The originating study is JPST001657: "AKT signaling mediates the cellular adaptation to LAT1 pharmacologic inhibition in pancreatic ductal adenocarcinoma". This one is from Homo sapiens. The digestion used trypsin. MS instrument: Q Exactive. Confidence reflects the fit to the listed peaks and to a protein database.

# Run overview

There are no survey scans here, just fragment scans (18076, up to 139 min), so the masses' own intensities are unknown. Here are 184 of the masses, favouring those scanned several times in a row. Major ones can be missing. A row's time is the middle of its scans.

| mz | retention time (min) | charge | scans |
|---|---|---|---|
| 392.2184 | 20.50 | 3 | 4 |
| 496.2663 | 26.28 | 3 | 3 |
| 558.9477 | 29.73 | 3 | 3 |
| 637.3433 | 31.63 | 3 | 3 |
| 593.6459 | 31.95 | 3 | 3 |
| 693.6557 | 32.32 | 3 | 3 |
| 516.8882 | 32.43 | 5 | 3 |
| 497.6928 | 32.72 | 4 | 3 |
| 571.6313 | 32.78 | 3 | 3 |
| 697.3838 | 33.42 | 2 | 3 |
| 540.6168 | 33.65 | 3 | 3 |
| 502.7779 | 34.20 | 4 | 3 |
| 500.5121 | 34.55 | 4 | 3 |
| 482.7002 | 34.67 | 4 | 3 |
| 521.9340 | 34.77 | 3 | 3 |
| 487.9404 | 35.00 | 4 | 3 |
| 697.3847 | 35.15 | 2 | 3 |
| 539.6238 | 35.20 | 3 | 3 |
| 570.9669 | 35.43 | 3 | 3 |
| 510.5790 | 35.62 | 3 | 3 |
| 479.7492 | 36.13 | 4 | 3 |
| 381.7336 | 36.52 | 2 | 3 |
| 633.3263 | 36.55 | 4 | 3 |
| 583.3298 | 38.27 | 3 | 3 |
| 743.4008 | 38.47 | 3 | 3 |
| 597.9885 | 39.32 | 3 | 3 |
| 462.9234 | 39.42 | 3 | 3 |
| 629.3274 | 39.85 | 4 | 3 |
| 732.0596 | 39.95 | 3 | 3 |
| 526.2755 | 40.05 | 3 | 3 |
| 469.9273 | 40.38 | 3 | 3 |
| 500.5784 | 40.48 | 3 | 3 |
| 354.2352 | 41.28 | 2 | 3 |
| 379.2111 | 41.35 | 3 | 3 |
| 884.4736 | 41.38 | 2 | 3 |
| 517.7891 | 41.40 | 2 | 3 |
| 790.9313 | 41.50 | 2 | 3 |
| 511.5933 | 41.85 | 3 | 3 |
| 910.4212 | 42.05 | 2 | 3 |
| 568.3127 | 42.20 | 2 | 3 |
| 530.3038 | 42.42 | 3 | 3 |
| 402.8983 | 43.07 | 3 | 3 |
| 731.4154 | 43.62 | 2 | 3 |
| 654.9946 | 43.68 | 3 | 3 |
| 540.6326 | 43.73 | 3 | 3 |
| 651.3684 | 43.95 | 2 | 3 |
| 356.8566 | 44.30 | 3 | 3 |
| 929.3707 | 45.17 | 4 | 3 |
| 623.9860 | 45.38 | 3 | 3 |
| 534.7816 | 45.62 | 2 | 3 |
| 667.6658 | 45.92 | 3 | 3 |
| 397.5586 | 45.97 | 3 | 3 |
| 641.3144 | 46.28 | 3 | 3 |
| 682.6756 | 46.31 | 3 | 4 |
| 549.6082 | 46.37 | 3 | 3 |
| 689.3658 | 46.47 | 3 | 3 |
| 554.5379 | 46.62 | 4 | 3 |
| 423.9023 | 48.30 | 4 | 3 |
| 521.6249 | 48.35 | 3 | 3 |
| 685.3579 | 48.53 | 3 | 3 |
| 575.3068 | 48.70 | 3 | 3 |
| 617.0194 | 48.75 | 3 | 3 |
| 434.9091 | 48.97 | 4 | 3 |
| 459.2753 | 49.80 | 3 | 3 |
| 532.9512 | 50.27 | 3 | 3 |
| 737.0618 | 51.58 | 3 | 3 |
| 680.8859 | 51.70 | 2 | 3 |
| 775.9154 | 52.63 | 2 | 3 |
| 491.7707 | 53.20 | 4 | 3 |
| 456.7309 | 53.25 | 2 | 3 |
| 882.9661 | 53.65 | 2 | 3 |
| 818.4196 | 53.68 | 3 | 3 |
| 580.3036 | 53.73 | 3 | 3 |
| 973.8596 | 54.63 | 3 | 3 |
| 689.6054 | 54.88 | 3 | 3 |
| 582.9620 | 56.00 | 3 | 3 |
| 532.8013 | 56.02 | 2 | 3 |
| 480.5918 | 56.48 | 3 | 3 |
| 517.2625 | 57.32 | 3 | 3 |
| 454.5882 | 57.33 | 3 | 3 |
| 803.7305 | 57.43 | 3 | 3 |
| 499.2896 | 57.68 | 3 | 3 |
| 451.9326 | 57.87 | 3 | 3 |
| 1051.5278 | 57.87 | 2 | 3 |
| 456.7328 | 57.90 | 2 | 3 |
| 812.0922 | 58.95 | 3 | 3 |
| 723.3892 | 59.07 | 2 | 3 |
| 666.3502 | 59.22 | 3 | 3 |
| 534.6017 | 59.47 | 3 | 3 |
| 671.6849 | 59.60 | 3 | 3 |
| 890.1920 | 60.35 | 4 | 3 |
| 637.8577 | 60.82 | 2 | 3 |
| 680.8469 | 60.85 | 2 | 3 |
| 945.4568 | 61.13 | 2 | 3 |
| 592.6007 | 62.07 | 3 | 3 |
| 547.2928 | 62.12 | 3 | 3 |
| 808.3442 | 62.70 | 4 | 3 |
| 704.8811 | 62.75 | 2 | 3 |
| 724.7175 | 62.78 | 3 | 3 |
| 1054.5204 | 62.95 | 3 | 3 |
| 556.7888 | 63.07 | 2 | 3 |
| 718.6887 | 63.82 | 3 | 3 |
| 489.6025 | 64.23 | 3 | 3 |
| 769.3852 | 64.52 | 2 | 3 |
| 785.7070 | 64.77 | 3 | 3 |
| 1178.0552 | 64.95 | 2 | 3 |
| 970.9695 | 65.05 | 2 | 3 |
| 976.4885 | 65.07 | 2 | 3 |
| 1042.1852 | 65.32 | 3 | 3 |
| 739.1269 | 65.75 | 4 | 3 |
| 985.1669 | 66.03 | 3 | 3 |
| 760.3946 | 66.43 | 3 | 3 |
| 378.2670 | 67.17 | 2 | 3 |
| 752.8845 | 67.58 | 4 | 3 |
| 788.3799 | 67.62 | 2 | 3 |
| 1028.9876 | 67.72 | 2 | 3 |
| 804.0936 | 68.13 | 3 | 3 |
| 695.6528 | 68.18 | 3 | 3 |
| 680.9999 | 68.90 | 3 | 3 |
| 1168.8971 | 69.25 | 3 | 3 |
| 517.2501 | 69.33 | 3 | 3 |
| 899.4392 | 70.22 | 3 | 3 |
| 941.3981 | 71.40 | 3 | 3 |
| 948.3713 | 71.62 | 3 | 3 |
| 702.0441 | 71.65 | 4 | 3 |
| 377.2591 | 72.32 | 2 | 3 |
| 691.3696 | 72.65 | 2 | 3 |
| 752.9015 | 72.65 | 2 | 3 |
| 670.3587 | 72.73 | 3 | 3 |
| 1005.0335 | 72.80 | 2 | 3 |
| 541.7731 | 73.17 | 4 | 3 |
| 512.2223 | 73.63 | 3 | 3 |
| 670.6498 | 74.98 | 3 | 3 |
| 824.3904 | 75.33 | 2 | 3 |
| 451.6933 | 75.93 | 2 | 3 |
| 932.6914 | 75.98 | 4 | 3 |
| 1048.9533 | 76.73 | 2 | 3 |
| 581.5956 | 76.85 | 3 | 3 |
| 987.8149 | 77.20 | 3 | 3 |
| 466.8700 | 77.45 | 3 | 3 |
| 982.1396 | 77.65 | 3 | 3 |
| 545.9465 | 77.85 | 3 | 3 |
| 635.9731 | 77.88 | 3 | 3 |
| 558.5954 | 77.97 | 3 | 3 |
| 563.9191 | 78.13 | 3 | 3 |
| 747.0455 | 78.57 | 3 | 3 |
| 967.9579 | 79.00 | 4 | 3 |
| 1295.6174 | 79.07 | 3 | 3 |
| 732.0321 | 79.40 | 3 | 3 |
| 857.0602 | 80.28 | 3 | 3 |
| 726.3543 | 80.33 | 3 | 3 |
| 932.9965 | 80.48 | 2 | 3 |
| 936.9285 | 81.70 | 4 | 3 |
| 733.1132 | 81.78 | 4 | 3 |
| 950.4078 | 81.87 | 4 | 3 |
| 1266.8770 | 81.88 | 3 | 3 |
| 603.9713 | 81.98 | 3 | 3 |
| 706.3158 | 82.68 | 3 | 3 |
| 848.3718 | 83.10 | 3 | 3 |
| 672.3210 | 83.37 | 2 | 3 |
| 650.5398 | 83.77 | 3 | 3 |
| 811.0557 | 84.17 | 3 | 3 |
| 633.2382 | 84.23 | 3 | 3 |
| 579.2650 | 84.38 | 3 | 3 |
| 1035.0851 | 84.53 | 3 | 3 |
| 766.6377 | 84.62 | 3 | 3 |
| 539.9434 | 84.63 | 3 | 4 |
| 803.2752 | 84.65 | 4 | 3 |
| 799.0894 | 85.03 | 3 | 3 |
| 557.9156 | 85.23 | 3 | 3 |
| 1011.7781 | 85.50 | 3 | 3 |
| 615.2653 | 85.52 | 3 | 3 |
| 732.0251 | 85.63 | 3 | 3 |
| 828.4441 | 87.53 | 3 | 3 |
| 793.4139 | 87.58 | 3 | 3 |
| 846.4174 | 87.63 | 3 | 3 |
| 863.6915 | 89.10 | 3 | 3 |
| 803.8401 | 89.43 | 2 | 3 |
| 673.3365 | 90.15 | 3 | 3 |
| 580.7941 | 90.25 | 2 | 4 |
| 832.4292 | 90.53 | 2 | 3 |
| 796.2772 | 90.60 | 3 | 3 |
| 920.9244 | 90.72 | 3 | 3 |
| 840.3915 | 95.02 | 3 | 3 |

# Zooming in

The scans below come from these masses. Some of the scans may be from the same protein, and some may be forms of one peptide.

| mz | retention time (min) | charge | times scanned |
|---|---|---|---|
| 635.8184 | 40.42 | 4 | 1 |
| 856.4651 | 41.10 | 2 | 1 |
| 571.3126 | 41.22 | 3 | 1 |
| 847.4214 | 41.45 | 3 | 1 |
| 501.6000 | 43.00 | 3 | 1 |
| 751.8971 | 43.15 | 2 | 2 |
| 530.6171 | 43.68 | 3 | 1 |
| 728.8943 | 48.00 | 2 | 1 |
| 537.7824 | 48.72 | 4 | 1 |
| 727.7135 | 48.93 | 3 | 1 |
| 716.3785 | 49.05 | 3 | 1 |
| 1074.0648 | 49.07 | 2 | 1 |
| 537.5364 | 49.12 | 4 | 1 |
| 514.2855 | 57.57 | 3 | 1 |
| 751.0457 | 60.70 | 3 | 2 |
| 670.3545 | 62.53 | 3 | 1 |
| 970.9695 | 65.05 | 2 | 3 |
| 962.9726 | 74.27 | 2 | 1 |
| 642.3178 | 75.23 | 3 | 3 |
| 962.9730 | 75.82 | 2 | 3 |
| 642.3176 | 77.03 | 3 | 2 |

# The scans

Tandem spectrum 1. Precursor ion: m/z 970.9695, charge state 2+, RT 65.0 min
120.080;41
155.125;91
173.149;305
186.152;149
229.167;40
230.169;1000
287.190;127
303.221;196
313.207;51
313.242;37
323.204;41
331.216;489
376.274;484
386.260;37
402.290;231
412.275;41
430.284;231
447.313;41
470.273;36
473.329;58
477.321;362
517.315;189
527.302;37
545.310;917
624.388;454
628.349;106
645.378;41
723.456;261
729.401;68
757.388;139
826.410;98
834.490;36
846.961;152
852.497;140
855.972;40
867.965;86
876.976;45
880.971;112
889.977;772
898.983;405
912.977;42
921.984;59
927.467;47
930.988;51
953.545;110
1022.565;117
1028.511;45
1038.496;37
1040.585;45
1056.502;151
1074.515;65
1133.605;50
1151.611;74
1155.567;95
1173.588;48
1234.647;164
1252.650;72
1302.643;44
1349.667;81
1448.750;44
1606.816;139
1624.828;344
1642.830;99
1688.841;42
Peaks accounted for: 120.080 F immonium, 230.169 cleaved tag, 303.221 a1, 331.216 b1, 376.274 y1, 402.290 a2, 412.275 b2-H2O, 430.284 b2, 477.321 y2, 517.315 a3, 527.302 b3-H2O, 545.310 b3, 624.388 y3, 628.349 b4-CH4SO, 723.456 y4, 757.388 b5-CH4SO, 834.490 y5-H2O, 852.497 y5, 921.984 prec-H3PO4^2, 953.545 y6, 1022.565 y7-H3PO4, 1151.611 y8-H3PO4
Candidates:
- (tmt)-TVDM(ox)ES(ph)TEVFTK(tmt), 0.98
Protein: Alpha-S2-casein (CSN1S2, P02663, Bos taurus), a common contaminant

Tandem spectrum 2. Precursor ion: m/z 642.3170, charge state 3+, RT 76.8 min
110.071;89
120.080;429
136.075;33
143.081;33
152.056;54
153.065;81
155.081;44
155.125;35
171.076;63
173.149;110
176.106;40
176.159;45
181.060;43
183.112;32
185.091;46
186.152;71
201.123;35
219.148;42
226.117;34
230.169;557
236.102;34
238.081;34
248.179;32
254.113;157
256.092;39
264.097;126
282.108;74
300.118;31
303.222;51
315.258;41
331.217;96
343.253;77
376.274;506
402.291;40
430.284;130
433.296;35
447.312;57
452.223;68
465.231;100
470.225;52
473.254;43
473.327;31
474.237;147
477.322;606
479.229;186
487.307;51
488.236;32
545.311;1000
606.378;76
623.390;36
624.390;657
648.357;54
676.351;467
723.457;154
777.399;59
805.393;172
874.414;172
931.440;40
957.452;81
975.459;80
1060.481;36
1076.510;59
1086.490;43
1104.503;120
Compared with scan 1, this peptide measures about 16.00 Da lighter. The peaks in common include scan 1's b1, b2, b3, y1, y2, y3 and y4.
Peaks accounted for: 120.080 F immonium, 230.169 cleaved tag, 303.222 a1, 331.217 b1, 376.274 y1, 402.291 a2, 430.284 b2, 477.322 y2, 545.311 b3, 606.378 y3-H2O, 624.390 y3, 648.357 a4, 676.351 b4, 723.457 y4, 777.399 a5, 805.393 b5, 874.414 b6-H3PO4, 975.459 b7-H3PO4, 1104.503 b8-H3PO4
Candidates:
- (tmt)-TVDMES(ph)TEVFTK(tmt), 0.85
- (tmt)-TVDMEST(ph)EVFTK(tmt), 0.15
The doubt is over which residue is modified.
Protein: Alpha-S2-casein (CSN1S2, P02663, Bos taurus), a common contaminant

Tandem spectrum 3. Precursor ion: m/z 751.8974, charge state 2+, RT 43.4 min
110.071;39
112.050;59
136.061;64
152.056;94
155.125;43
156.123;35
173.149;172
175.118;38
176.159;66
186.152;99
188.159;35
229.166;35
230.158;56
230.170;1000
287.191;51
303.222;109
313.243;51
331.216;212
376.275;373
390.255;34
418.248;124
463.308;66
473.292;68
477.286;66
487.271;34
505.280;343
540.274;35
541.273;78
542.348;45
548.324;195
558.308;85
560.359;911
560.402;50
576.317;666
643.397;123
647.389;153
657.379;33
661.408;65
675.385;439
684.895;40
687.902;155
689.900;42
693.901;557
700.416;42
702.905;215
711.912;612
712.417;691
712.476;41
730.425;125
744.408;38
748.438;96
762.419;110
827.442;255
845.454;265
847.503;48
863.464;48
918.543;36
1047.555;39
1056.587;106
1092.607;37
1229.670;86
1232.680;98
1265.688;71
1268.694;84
Peaks accounted for: 230.170 cleaved tag, 303.222 a1, 331.216 b1, 376.275 y1, 390.255 a2, 418.248 b2, 463.308 y2, 477.286 a3, 487.271 b3-H2O, 505.280 b3, 542.348 y3-H2O, 548.324 a4, 558.308 b4-H2O, 560.359 y3, 576.317 b4, 643.397 y4-H3PO4, 647.389 a5, 657.379 b5-H2O, 675.385 b5, 702.905 prec-H3PO4^2, 730.425 y5-H3PO4, 744.408 b6-H2O, 762.419 b6, 845.454 b7-H3PO4
Candidates:
- (tmt)-TSSAVST(ph)PSK(tmt), 0.98
Protein: RNA-binding protein 27 (RBM27, Q9P2N5)

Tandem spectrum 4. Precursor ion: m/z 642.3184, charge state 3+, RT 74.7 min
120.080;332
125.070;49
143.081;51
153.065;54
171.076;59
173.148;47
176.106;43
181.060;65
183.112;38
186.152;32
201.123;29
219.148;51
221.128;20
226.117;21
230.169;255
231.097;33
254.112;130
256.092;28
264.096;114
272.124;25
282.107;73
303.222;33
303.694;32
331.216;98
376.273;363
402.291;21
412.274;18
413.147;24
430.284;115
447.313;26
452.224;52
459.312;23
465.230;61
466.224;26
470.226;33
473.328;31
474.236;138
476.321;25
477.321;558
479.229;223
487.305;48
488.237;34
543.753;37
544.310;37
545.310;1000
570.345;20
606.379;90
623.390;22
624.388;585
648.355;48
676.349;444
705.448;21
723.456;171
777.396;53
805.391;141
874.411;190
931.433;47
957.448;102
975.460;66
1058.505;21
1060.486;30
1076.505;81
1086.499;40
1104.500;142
The same precursor as scan 2, but 2 min earlier. Shared peaks include scan 2's b2, b3, b4, b5, y1, y2, y3 and y4.
Peaks accounted for: 120.080 F immonium, 230.169 cleaved tag, 231.097 internal TE, 303.222 a1, 303.694 y3-H2O^2, 331.216 b1, 376.273 y1, 402.291 a2, 412.274 b2-H2O, 430.284 b2, 459.312 y2-H2O, 477.321 y2, 545.310 b3, 606.379 y3-H2O, 624.388 y3, 648.355 a4, 676.349 b4, 705.448 y4-H2O, 723.456 y4, 777.396 a5, 805.391 b5, 874.411 b6-H3PO4, 975.460 b7-H3PO4, 1104.500 b8-H3PO4
Candidates:
- (tmt)-TVDMES(ph)TEVFTK(tmt), 0.85
- (tmt)-TVDMEST(ph)EVFTK(tmt), 0.10
The doubt is over which residue is modified.
Protein: Alpha-S2-casein (CSN1S2, P02663, Bos taurus), a common contaminant

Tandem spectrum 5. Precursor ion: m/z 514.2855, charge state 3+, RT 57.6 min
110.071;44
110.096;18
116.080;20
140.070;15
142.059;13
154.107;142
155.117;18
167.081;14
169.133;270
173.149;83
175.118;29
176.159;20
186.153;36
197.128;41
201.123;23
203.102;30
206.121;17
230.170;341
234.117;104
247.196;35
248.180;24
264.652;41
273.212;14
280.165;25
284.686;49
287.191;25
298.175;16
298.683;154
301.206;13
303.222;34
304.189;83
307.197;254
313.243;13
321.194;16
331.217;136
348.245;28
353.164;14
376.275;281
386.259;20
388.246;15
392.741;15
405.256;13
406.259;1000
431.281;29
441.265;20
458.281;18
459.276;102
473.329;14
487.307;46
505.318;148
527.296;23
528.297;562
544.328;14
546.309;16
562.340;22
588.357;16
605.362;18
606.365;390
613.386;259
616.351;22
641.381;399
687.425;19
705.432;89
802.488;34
Peaks accounted for: 230.170 cleaved tag, 280.165 internal PVT-H2O, 298.175 internal PVT, 303.222 a1, 331.217 b1, 376.275 y1, 392.741 y5-H2O^2, 431.281 a2, 441.265 b2-H2O, 459.276 b2, 487.307 y2-H2O, 505.318 y2, 528.297 b3-H3PO4, 588.357 y3-H2O, 606.365 y3, 641.381 b4-H3PO4, 687.425 y4-H2O, 705.432 y4, 802.488 y5
Candidates:
- (tmt)-TQS(ph)LPVTEK(tmt), 0.99
Protein: Anillin (ANLN, Q9NQW6)

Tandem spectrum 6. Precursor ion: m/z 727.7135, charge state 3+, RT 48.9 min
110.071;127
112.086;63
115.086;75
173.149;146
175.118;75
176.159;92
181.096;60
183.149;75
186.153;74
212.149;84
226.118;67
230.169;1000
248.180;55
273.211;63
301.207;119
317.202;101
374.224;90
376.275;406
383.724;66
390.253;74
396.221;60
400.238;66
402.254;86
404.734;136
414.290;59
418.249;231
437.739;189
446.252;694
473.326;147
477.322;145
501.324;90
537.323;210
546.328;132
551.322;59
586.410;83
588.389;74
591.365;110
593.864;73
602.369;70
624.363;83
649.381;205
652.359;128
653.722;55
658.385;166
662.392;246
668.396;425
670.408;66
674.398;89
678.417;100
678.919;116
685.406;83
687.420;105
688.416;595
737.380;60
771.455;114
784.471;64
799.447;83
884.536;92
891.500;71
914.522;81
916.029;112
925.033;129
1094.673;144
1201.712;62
Peaks accounted for: 110.071 H immonium, 112.086 R-NH3 immonium, 230.169 cleaved tag, 317.202 b1, 376.275 y1, 390.253 a2, 396.221 b5-NH3^2, 400.238 b2-H2O, 404.734 b5^2, 418.249 b2, 446.252 b6-H3PO4^2, 477.322 y2, 551.322 b8-H3PO4^2, 591.365 y3, 624.363 a4, 652.359 b4, 670.408 y4-H2O, 688.416 y4, 771.455 y5-H3PO4, 884.536 y6-H3PO4, 891.500 b6-H3PO4, 1094.673 y8-H3PO4
Candidates:
- (tmt)-STPHRT(ph)PIIT(ph)PNTK(tmt), 0.99
Protein: Anillin (ANLN, Q9NQW6)

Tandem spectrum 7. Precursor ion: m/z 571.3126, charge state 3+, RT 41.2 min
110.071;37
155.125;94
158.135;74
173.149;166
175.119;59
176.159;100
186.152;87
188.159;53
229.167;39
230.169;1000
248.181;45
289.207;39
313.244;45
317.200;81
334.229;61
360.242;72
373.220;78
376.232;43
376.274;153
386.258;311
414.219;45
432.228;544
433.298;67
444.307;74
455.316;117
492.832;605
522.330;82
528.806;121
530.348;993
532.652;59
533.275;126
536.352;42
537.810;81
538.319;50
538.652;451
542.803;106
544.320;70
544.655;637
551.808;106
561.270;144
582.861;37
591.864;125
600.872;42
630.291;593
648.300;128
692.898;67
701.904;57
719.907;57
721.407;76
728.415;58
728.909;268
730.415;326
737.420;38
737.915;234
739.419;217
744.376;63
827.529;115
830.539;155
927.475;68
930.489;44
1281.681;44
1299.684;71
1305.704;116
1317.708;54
Peaks accounted for: 230.169 cleaved tag, 289.207 a1, 317.200 b1, 376.274 y1, 414.219 b2-H2O, 432.228 b2, 433.298 y2, 444.307 y4^2, 455.316 internal PK(tmt), 492.832 y5^2, 530.348 y3, 533.275 a3, 538.652 prec-H3PO4^3, 542.803 b6-H3PO4^2, 561.270 b3, 591.864 y7-H3PO4^2, 630.291 b4-H3PO4
Candidates:
- (tmt)-SDES(ph)PK(tmt)PGK(tmt), 0.99
Protein: Anillin (ANLN, Q9NQW6)

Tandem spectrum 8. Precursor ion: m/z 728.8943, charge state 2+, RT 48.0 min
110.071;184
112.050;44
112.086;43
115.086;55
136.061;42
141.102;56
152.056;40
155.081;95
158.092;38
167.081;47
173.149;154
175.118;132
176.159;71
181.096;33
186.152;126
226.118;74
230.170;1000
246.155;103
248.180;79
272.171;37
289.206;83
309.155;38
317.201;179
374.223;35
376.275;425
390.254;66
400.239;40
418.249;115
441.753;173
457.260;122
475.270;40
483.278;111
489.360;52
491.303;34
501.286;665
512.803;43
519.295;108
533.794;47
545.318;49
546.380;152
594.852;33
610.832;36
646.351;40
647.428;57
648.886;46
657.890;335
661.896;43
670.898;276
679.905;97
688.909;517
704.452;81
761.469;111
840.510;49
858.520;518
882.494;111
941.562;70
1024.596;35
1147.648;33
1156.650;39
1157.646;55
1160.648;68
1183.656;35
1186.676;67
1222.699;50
Peaks accounted for: 230.170 cleaved tag, 289.206 a1, 317.201 b1, 376.275 y1, 390.254 a2, 400.239 b2-H2O, 418.249 b2, 489.360 y2, 501.286 b3-H3PO4, 546.380 y3, 647.428 y4, 679.905 prec-H3PO4^2, 704.452 y5, 761.469 y6, 840.510 y7-H2O, 858.520 y7, 941.562 y8-H3PO4
Candidates:
- (tmt)-STT(ph)PGGTGIK(tmt), 0.99
Protein: Anillin (ANLN, Q9NQW6)

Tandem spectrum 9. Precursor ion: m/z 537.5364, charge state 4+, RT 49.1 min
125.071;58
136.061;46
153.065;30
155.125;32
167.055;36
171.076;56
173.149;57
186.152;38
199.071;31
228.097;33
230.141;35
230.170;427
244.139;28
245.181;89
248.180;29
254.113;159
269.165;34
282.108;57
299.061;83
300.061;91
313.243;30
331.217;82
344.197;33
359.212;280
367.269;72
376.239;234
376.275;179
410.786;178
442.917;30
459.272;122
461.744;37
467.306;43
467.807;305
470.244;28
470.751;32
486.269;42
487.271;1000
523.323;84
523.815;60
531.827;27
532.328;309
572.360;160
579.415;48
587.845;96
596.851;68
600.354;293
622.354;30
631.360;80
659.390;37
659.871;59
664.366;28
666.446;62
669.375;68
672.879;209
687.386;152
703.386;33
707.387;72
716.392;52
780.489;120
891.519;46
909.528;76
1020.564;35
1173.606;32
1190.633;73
Peaks accounted for: 230.170 cleaved tag, 245.181 y2^3, 331.217 a1, 359.212 b1, 367.269 y2^2, 376.275 y1, 410.786 y3^2, 459.272 a2, 467.807 y4^2, 470.244 b2-NH3, 487.271 b2, 523.323 y5-H2O^2, 523.815 y5-NH3^2, 532.328 y5^2, 572.360 a3, 587.845 y6-H2O^2, 596.851 y6^2, 600.354 b3, 631.360 y7-H3PO4^2, 659.390 a4, 669.375 b4-H2O, 687.386 b4
Candidates:
- (tmt)-EQLSTS(ph)EENSK(tmt)K(tmt), 0.95
Protein: Alpha-S2-casein (CSN1S2, P02663, Bos taurus), a common contaminant

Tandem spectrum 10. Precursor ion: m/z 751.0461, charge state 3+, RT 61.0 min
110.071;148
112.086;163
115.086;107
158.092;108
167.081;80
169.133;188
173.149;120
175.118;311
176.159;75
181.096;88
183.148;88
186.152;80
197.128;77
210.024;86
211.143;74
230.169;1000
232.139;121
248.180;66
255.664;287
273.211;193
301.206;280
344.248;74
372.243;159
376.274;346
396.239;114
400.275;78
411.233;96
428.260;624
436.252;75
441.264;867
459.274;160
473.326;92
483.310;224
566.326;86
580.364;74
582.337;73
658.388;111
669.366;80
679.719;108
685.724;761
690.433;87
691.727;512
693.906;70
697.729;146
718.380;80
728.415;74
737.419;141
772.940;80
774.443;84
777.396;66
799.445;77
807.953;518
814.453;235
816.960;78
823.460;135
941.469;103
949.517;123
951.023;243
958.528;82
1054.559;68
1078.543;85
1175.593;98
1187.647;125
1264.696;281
Peaks accounted for: 112.086 R-NH3 immonium, 158.092 y1-NH3, 169.133 internal PV-CO, 175.118 y1, 183.148 internal PL-CO, 197.128 internal PV, 211.143 internal PL, 230.169 cleaved tag, 232.139 y2, 273.211 a1, 301.206 b1, 344.248 a2, 372.243 b2, 396.239 b6-H3PO4^2, 411.233 y4-NH3, 428.260 y4, 441.264 b3-H3PO4, 582.337 y6-H3PO4, 658.388 b11-H3PO4^2, 669.366 y7-H3PO4, 693.906 b12-H3PO4^2, 718.380 prec-H3PO4^3, 737.419 b13-H3PO4^2, 772.940 b14-H3PO4^2, 777.396 b13-H2O^2, 807.953 y16-H3PO4^2, 941.469 y10-H3PO4, 1054.559 y11-H3PO4, 1264.696 y13-H3PO4
Candidates:
- (tmt)-AAS(ph)PPRPLLSNASAT(ph)PVGR, 0.98
Protein: Anillin (ANLN, Q9NQW6)

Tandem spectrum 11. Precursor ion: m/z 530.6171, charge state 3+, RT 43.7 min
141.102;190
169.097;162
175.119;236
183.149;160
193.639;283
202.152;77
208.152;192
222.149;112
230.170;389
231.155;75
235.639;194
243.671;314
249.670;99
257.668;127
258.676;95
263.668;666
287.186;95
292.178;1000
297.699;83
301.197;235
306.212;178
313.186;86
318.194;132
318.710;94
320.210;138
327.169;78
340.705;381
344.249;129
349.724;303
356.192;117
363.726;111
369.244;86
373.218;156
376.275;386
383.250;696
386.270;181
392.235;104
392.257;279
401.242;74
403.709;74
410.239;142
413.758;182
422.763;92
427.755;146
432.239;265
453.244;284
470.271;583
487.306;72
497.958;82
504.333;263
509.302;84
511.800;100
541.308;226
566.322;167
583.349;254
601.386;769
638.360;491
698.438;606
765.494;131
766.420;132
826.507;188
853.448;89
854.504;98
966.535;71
Peaks accounted for: 175.119 y1, 193.639 b1^2, 222.149 b2^2, 230.170 cleaved tag, 235.639 y4^2, 263.668 b3-H3PO4^2, 320.210 b4-H3PO4^2, 356.192 y3-NH3, 363.726 b5-H3PO4^2, 373.218 y3, 386.270 b1, 392.235 b6-H3PO4^2, 403.709 b5-H2O^2, 427.755 b7-H3PO4^2, 453.244 y4-NH3, 470.271 y4, 497.958 prec-H3PO4^3, 511.800 b9-H3PO4^2, 541.308 y5, 638.360 y6, 766.420 y8, 853.448 y9, 854.504 b7-H3PO4, 966.535 y10
Candidates:
- (tmt)-RGT(ph)LSGAPAPPTR, 0.99
Protein: Kinesin-like protein KIFC1 (KIFC1, Q9BW19)

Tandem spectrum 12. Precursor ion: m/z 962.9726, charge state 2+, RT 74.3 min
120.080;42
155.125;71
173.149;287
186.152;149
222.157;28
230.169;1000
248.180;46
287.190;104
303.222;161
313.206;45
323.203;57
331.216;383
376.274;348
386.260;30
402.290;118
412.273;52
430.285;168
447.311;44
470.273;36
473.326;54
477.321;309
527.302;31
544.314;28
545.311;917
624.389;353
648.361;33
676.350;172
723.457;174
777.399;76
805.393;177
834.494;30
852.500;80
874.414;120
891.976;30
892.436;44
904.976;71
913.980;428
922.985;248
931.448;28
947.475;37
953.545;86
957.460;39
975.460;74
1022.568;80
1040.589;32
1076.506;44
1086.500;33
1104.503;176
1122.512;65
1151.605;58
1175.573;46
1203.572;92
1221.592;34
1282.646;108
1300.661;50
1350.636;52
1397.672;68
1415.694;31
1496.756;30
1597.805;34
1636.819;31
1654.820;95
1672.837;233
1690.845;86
The same neutral mass as scan 2, in a different charge state, but 2 min earlier. Recurring here: scan 2's b2, b3, b4, b5, y1, y2, y3 and y4.
Peaks accounted for: 120.080 F immonium, 230.169 cleaved tag, 303.222 a1, 331.216 b1, 376.274 y1, 402.290 a2, 412.273 b2-H2O, 430.285 b2, 477.321 y2, 527.302 b3-H2O, 545.311 b3, 624.389 y3, 676.350 b4, 723.457 y4, 777.399 a5, 805.393 b5, 834.494 y5-H2O, 852.500 y5, 874.414 b6-H3PO4, 913.980 prec-H3PO4^2, 953.545 y6, 975.460 b7-H3PO4, 1022.568 y7-H3PO4, 1104.503 b8-H3PO4, 1151.605 y8-H3PO4, 1203.572 b9-H3PO4, 1282.646 y9-H3PO4, 1350.636 b10-H3PO4, 1397.672 y10-H3PO4, 1496.756 y11-H3PO4
Candidates:
- (tmt)-TVDMES(ph)TEVFTK(tmt), 0.85
- (tmt)-TVDMEST(ph)EVFTK(tmt), 0.10
The doubt is over which residue is modified.
Protein: Alpha-S2-casein (CSN1S2, P02663, Bos taurus), a common contaminant

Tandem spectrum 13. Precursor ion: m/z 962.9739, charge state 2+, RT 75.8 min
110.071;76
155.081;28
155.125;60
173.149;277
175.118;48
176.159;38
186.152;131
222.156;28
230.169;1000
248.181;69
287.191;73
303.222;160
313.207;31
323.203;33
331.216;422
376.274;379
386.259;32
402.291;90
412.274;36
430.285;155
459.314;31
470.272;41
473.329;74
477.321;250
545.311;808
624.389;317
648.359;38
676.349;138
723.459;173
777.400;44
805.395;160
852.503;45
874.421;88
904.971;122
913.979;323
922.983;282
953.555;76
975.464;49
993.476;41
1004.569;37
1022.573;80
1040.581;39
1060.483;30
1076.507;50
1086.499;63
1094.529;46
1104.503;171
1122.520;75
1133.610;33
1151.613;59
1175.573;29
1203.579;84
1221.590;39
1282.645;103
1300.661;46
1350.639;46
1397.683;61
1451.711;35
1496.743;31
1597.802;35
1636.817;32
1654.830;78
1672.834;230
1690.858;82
The same neutral mass as scan 4, at another charge. Shared peaks include scan 4's b2, b3, b4, b5, y1, y2, y3 and y4.
Peaks accounted for: 230.169 cleaved tag, 303.222 a1, 331.216 b1, 376.274 y1, 402.291 a2, 412.274 b2-H2O, 430.285 b2, 459.314 y2-H2O, 477.321 y2, 545.311 b3, 624.389 y3, 648.359 a4, 676.349 b4, 723.459 y4, 777.400 a5, 805.395 b5, 852.503 y5, 874.421 b6-H3PO4, 913.979 prec-H3PO4^2, 953.555 y6, 975.464 b7-H3PO4, 1022.573 y7-H3PO4, 1104.503 b8-H3PO4, 1151.613 y8-H3PO4, 1203.579 b9-H3PO4, 1282.645 y9-H3PO4, 1350.639 b10-H3PO4, 1397.683 y10-H3PO4, 1496.743 y11-H3PO4
Candidates:
- (tmt)-TVDMES(ph)TEVFTK(tmt), 0.95
Protein: Alpha-S2-casein (CSN1S2, P02663, Bos taurus), a common contaminant

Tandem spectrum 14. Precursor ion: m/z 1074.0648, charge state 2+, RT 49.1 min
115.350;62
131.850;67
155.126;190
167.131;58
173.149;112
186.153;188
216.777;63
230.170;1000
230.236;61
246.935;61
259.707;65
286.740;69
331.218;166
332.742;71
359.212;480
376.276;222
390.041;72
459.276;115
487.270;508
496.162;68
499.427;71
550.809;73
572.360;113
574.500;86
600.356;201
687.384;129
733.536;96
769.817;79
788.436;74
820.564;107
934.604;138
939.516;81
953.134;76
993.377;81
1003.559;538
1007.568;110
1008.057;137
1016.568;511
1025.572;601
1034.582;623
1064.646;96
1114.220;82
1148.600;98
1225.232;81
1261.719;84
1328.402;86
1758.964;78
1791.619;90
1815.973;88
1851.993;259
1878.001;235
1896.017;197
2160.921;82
The same neutral mass as scan 9, in a different charge state and at about the same time. Shared peaks include scan 9's b1, b2, b3, b4 and y1.
Peaks accounted for: 230.170 cleaved tag, 331.218 a1, 359.212 b1, 376.276 y1, 459.276 a2, 487.270 b2, 572.360 a3, 600.356 b3, 687.384 b4, 733.536 y2, 788.436 b5, 820.564 y3, 934.604 y4, 1261.719 y7-H3PO4
Candidates:
- (tmt)-EQLSTS(ph)EENSK(tmt)K(tmt), 0.95
Protein: Alpha-S2-casein (CSN1S2, P02663, Bos taurus), a common contaminant

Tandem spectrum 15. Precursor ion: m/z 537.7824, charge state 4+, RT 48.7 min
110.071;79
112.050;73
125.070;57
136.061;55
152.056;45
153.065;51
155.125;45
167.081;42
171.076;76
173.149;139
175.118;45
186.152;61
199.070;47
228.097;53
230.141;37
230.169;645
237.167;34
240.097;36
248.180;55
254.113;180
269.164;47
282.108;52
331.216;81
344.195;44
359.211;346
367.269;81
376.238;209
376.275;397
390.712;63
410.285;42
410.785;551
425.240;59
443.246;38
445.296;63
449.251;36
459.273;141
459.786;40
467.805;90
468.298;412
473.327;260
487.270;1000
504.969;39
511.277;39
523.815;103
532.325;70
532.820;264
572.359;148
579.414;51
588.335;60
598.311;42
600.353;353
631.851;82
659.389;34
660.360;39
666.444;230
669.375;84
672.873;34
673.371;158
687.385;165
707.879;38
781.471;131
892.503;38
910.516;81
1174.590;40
Peaks accounted for: 230.169 cleaved tag, 331.216 a1, 359.211 b1, 367.269 y2^2, 376.275 y1, 410.785 y3^2, 445.296 internal SK(tmt), 459.273 a2, 467.805 y4^2, 487.270 b2, 523.815 y5-NH3^2, 532.325 y5^2, 572.359 a3, 588.335 y6-NH3^2, 600.353 b3, 659.389 a4, 669.375 b4-H2O, 687.385 b4
Candidates:
- (tmt)-EQLSTS(ph)EENSK(tmt)K(tmt) at M+1, 0.45
- (tmt)-EQLST(ph)SEEN(deam)SK(tmt)K(tmt), 0.35
- (tmt)-EQLST(ph)SEENSK(tmt)K(tmt) at M+1, 0.15
Protein: Alpha-S2-casein (CSN1S2, P02663, Bos taurus), a common contaminant

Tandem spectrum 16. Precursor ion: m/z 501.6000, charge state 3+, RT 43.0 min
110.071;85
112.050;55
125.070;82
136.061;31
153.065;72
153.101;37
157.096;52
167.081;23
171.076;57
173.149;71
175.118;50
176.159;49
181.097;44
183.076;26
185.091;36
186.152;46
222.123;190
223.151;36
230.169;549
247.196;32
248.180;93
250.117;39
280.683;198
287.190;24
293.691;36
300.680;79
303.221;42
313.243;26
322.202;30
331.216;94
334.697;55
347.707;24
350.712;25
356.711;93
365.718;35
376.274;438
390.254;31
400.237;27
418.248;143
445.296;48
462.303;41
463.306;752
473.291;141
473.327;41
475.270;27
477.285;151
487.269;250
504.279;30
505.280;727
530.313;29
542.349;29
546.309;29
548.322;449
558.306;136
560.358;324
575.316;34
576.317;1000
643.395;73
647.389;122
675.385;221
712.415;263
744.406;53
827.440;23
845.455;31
Same neutral mass as scan 3, at another charge and at about the same time. The peaks in common include that scan's b1, b2, b3, b4, b5, y1, y2 and y3.
Peaks accounted for: 157.096 internal PS-CO, 167.081 internal PS-H2O, 185.091 internal PS, 223.151 y2-H2O^2, 230.169 cleaved tag, 280.683 y3^2, 303.221 a1, 322.202 y4-H3PO4^2, 331.216 b1, 365.718 y5-H3PO4^2, 376.274 y1, 390.254 a2, 400.237 b2-H2O, 418.248 b2, 445.296 y2-H2O, 463.306 y2, 477.285 a3, 487.269 b3-H2O, 505.280 b3, 542.349 y3-H2O, 548.322 a4, 558.306 b4-H2O, 560.358 y3, 576.317 b4, 643.395 y4-H3PO4, 647.389 a5, 675.385 b5, 744.406 b6-H2O, 845.455 b7-H3PO4
Candidates:
- (tmt)-TSSAVST(ph)PSK(tmt), 0.95
- (tmt)-TSSAVS(ph)TPSK(tmt), 0.05
The doubt is over which residue is modified.
Protein: RNA-binding protein 27 (RBM27, Q9P2N5)

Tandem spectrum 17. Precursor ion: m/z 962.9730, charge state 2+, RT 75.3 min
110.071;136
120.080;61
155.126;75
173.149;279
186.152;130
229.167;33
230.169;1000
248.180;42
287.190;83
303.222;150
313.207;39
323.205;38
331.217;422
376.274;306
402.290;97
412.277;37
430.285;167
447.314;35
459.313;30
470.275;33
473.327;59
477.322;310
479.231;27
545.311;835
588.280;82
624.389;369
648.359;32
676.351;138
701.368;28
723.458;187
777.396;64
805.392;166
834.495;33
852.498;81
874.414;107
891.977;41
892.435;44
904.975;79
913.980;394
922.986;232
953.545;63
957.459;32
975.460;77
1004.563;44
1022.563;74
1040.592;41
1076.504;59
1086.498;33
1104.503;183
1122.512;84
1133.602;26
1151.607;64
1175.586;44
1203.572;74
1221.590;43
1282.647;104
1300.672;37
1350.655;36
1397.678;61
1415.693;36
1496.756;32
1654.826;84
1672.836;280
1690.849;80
The same precursor as scan 12. Shared peaks include scan 12's b4, b5, y1, y2, y3, y4, y5 and y6.
Peaks accounted for: 120.080 F immonium, 230.169 cleaved tag, 303.222 a1, 331.217 b1, 376.274 y1, 402.290 a2, 412.277 b2-H2O, 430.285 b2, 459.313 y2-H2O, 477.322 y2, 545.311 b3, 624.389 y3, 648.359 a4, 676.351 b4, 723.458 y4, 777.396 a5, 805.392 b5, 834.495 y5-H2O, 852.498 y5, 874.414 b6-H3PO4, 913.980 prec-H3PO4^2, 953.545 y6, 975.460 b7-H3PO4, 1022.563 y7-H3PO4, 1104.503 b8-H3PO4, 1151.607 y8-H3PO4, 1203.572 b9-H3PO4, 1282.647 y9-H3PO4, 1397.678 y10-H3PO4, 1496.756 y11-H3PO4
Candidates:
- (tmt)-TVDMES(ph)TEVFTK(tmt), 0.85
- (tmt)-TVDMEST(ph)EVFTK(tmt), 0.15
The doubt is over which residue is modified.
Protein: Alpha-S2-casein (CSN1S2, P02663, Bos taurus), a common contaminant

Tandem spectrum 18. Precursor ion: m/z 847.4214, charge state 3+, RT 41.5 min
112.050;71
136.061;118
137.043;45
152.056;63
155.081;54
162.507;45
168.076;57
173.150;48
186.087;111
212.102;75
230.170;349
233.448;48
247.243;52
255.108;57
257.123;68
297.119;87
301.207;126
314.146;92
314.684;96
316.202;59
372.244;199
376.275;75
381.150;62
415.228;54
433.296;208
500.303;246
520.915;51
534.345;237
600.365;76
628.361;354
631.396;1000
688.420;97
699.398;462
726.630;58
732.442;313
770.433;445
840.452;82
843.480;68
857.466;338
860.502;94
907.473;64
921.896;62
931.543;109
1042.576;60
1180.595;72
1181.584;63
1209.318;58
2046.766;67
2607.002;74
Peaks accounted for: 186.087 internal GQ, 230.170 cleaved tag, 257.123 internal QQ, 301.207 b1, 314.146 internal QGQ, 316.202 y4^2, 372.244 b2, 376.275 y1, 433.296 y2, 500.303 b3, 534.345 y3, 600.365 a4, 628.361 b4, 631.396 y4, 699.398 b5, 732.442 y5, 770.433 b6, 843.480 y6-NH3, 857.466 b7, 860.502 y6, 931.543 y7, 1042.576 y8-NH3
Candidates:
- (tmt)-AAQQAASSS(ph)GQGQQAQTPTGK(tmt), 0.50
- (tmt)-AAQQAASS(ph)SGQGQQAQTPTGK(tmt), 0.45
The doubt is over which residue is modified.
Protein: Casein kinase I isoform alpha (CSNK1A1, P48729)

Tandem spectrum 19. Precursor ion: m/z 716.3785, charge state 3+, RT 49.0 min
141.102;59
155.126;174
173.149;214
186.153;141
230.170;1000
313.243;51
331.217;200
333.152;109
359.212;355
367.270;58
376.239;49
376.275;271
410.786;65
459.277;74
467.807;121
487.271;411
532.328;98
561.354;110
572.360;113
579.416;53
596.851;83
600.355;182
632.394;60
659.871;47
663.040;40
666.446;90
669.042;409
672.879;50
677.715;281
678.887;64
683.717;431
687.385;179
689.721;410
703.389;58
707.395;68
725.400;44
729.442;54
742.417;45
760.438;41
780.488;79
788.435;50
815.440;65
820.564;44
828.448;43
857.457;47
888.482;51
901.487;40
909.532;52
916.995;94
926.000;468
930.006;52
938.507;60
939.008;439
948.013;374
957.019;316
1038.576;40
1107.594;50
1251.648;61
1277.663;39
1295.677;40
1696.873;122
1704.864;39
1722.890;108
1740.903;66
The same neutral mass as scan 14, at another charge and at about the same time. Recurring here: that scan's b1, b2, b3, b4, b5, y1 and y3.
Peaks accounted for: 230.170 cleaved tag, 331.217 a1, 359.212 b1, 367.270 y2^2, 376.275 y1, 410.786 y3^2, 459.277 a2, 467.807 y4^2, 487.271 b2, 532.328 y5^2, 572.360 a3, 596.851 y6^2, 600.355 b3, 683.717 prec-H3PO4^3, 687.385 b4, 725.400 y9-H3PO4^2, 760.438 a5, 788.435 b5, 820.564 y3, 857.457 b6-H3PO4
Candidates:
- (tmt)-EQLSTS(ph)EENSK(tmt)K(tmt), 0.90
- (tmt)-EQLST(ph)SEENSK(tmt)K(tmt), 0.10
The doubt is over which residue is modified.
Protein: Alpha-S2-casein (CSN1S2, P02663, Bos taurus), a common contaminant

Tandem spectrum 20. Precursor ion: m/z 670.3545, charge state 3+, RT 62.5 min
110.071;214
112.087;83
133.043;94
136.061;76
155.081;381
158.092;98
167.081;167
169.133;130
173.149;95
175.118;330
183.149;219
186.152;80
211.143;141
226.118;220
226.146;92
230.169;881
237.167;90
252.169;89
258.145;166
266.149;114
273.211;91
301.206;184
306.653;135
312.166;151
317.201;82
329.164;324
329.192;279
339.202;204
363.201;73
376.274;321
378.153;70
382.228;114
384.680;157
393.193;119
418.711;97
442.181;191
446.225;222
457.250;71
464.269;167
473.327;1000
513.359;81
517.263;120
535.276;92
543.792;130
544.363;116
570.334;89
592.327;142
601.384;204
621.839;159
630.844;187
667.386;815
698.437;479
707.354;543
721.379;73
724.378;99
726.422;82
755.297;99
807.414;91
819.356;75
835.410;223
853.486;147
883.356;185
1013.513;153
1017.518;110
Peaks accounted for: 226.118 internal PGA, 230.169 cleaved tag, 237.167 y2^2, 273.211 a1, 301.206 b1, 376.274 y1, 464.269 b2, 473.327 y2, 544.363 y3, 592.327 b3, 601.384 y4, 698.437 y5, 707.354 b4, 807.414 a5, 835.410 b5, 1017.518 b7-H3PO4
Candidates:
- (tmt)-AYQDQIS(ph)PVPGAPK(tmt), 0.99
Protein: Myocardin-related transcription factor A (MRTFA, Q969V6)

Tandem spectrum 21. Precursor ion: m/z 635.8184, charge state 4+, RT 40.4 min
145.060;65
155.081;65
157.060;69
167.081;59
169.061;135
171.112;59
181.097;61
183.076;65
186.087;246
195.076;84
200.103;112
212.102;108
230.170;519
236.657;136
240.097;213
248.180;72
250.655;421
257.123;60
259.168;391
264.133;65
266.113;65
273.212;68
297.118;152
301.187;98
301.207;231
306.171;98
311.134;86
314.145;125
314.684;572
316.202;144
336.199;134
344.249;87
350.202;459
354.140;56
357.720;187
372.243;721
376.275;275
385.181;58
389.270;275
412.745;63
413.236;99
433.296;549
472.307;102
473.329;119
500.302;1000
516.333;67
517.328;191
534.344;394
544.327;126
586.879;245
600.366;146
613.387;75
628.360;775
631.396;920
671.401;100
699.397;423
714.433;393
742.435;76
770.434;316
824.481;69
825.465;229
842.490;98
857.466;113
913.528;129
Peaks accounted for: 145.060 internal SG, 186.087 internal GQ, 200.103 internal AQ, 230.170 cleaved tag, 257.123 internal QQ, 273.212 a1, 301.207 b1, 314.145 internal QGQ, 316.202 y4^2, 344.249 a2, 357.720 y5-H3PO4^2, 372.243 b2, 376.275 y1, 385.181 internal GQQA, 433.296 y2, 472.307 a3, 500.302 b3, 516.333 y3-H2O, 534.344 y3, 600.366 a4, 613.387 y4-H2O, 628.360 b4, 631.396 y4, 671.401 a5, 699.397 b5, 714.433 y5-H3PO4, 742.435 a6, 770.434 b6, 842.490 y6-H3PO4, 857.466 b7, 913.528 y7-H3PO4
Candidates:
- (tmt)-AAQQAASSSGQGQQAQT(ph)PTGK(tmt), 0.99
Protein: Casein kinase I isoform alpha (CSNK1A1, P48729)

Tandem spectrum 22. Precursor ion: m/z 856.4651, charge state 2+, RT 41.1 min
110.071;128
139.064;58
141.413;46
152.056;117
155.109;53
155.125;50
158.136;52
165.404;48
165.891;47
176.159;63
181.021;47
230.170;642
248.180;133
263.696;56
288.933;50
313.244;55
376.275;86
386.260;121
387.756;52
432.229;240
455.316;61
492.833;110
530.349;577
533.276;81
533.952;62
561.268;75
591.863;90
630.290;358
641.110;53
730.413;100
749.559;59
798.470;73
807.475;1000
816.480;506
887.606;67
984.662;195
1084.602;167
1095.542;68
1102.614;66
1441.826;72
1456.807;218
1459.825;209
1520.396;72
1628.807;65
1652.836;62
The same neutral mass as scan 7, at another charge and at about the same time. The peaks in common include scan 7's b2, b3, y1, y3 and y5^2.
Peaks accounted for: 230.170 cleaved tag, 376.275 y1, 432.229 b2, 455.316 internal PK(tmt), 492.833 y5^2, 530.349 y3, 533.276 a3, 561.268 b3, 591.863 y7-H3PO4^2, 630.290 b4-H3PO4, 807.475 prec-H3PO4^2, 887.606 y4, 984.662 y5, 1084.602 b6-H3PO4
Candidates:
- (tmt)-SDES(ph)PK(tmt)PGK(tmt), 0.99
Protein: Anillin (ANLN, Q9NQW6)

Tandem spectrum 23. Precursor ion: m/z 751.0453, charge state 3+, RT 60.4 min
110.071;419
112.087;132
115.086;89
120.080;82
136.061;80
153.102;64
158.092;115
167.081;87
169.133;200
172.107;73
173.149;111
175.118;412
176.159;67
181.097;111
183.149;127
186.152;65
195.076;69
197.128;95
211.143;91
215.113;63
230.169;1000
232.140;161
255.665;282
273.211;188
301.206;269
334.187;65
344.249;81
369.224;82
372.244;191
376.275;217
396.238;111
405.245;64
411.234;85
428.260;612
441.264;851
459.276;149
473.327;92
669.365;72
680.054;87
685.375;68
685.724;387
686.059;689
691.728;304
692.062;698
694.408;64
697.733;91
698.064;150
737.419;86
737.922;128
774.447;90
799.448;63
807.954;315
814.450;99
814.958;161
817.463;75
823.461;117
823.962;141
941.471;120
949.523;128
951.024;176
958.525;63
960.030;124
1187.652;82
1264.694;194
Same precursor as scan 10. The peaks in common include that scan's b1, b2, y1, y2 and y4.
Peaks accounted for: 112.087 R-NH3 immonium, 158.092 y1-NH3, 175.118 y1, 215.113 y2-NH3, 230.169 cleaved tag, 232.140 y2, 273.211 a1, 301.206 b1, 344.249 a2, 372.244 b2, 396.238 b6-H3PO4^2, 411.234 y4-NH3, 428.260 y4, 441.264 b3-H3PO4, 669.365 y7-H3PO4, 737.419 b13-H3PO4^2, 737.922 b13-H3PO4^2 isotope, 807.954 y16-H3PO4^2, 941.471 y10-H3PO4, 1264.694 y13-H3PO4
Candidates:
- (tmt)-AAS(ph)PPRPLLSNASAT(ph)PVGR, 0.90
- (tmt)-AAS(ph)PPRPLLSNAS(ph)ATPVGR, 0.05
The doubt is over which residue is modified.
Protein: Anillin (ANLN, Q9NQW6)

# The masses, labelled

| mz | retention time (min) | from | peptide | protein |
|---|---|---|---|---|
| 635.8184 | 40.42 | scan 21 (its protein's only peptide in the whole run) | (tmt)-AAQQAASSSGQGQQAQT(ph)PTGK(tmt) | CSNK1A1 (rests on one peptide) |
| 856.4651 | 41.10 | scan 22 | (tmt)-SDES(ph)PK(tmt)PGK(tmt) | ANLN |
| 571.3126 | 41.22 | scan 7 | (tmt)-SDES(ph)PK(tmt)PGK(tmt) | ANLN |
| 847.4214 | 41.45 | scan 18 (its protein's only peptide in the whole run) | (tmt)-AAQQAASSS(ph)GQGQQAQTPTGK(tmt) (site uncertain) | CSNK1A1 (rests on one peptide) |
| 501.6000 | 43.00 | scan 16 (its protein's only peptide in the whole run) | (tmt)-TSSAVST(ph)PSK(tmt) (site uncertain) | RBM27 (rests on one peptide) |
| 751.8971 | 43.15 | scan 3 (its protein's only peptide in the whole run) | (tmt)-TSSAVST(ph)PSK(tmt) | RBM27 (rests on one peptide) |
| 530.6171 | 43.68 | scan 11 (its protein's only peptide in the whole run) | (tmt)-RGT(ph)LSGAPAPPTR | KIFC1 (rests on one peptide) |
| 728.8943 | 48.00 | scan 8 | (tmt)-STT(ph)PGGTGIK(tmt) | ANLN |
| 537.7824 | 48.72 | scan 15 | (tmt)-EQLSTS(ph)EENSK(tmt)K(tmt) at M+1 (modification uncertain) | CSN1S2 of Bos taurus, a contaminant |
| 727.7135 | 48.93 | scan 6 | (tmt)-STPHRT(ph)PIIT(ph)PNTK(tmt) | ANLN |
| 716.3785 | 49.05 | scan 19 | (tmt)-EQLSTS(ph)EENSK(tmt)K(tmt) (site uncertain) | CSN1S2 of Bos taurus, a contaminant |
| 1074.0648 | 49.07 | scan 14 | (tmt)-EQLSTS(ph)EENSK(tmt)K(tmt) | CSN1S2 of Bos taurus, a contaminant |
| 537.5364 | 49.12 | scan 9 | (tmt)-EQLSTS(ph)EENSK(tmt)K(tmt) | CSN1S2 of Bos taurus, a contaminant |
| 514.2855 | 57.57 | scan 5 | (tmt)-TQS(ph)LPVTEK(tmt) | ANLN |
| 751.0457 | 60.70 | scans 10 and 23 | (tmt)-AAS(ph)PPRPLLSNASAT(ph)PVGR | ANLN |
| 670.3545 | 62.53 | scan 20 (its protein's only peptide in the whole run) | (tmt)-AYQDQIS(ph)PVPGAPK(tmt) | MRTFA (rests on one peptide) |
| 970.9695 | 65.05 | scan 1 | (tmt)-TVDM(ox)ES(ph)TEVFTK(tmt) | CSN1S2 of Bos taurus, a contaminant |
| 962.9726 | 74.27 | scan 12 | (tmt)-TVDMES(ph)TEVFTK(tmt) (site uncertain) | CSN1S2 of Bos taurus, a contaminant |
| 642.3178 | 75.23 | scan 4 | (tmt)-TVDMES(ph)TEVFTK(tmt) (site uncertain) | CSN1S2 of Bos taurus, a contaminant |
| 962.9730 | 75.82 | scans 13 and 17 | (tmt)-TVDMES(ph)TEVFTK(tmt) | CSN1S2 of Bos taurus, a contaminant |
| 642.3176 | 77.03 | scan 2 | (tmt)-TVDMES(ph)TEVFTK(tmt) (site uncertain) | CSN1S2 of Bos taurus, a contaminant |

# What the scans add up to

- Scans 1, 2, 4, 9, 12, 13, 14, 15, 17 and 19: 2 peptides of Alpha-S2-casein (CSN1S2, P02663, Bos taurus), a common contaminant. These scans cover residues 141-164 of its 222 residues.
- Scans 5, 6, 7, 8, 10, 22 and 23: 5 peptides of Anillin (ANLN, Q9NQW6). These scans cover residues 180-198, 362-371, 392-405, 483-491 and 639-647 of its 1124 residues.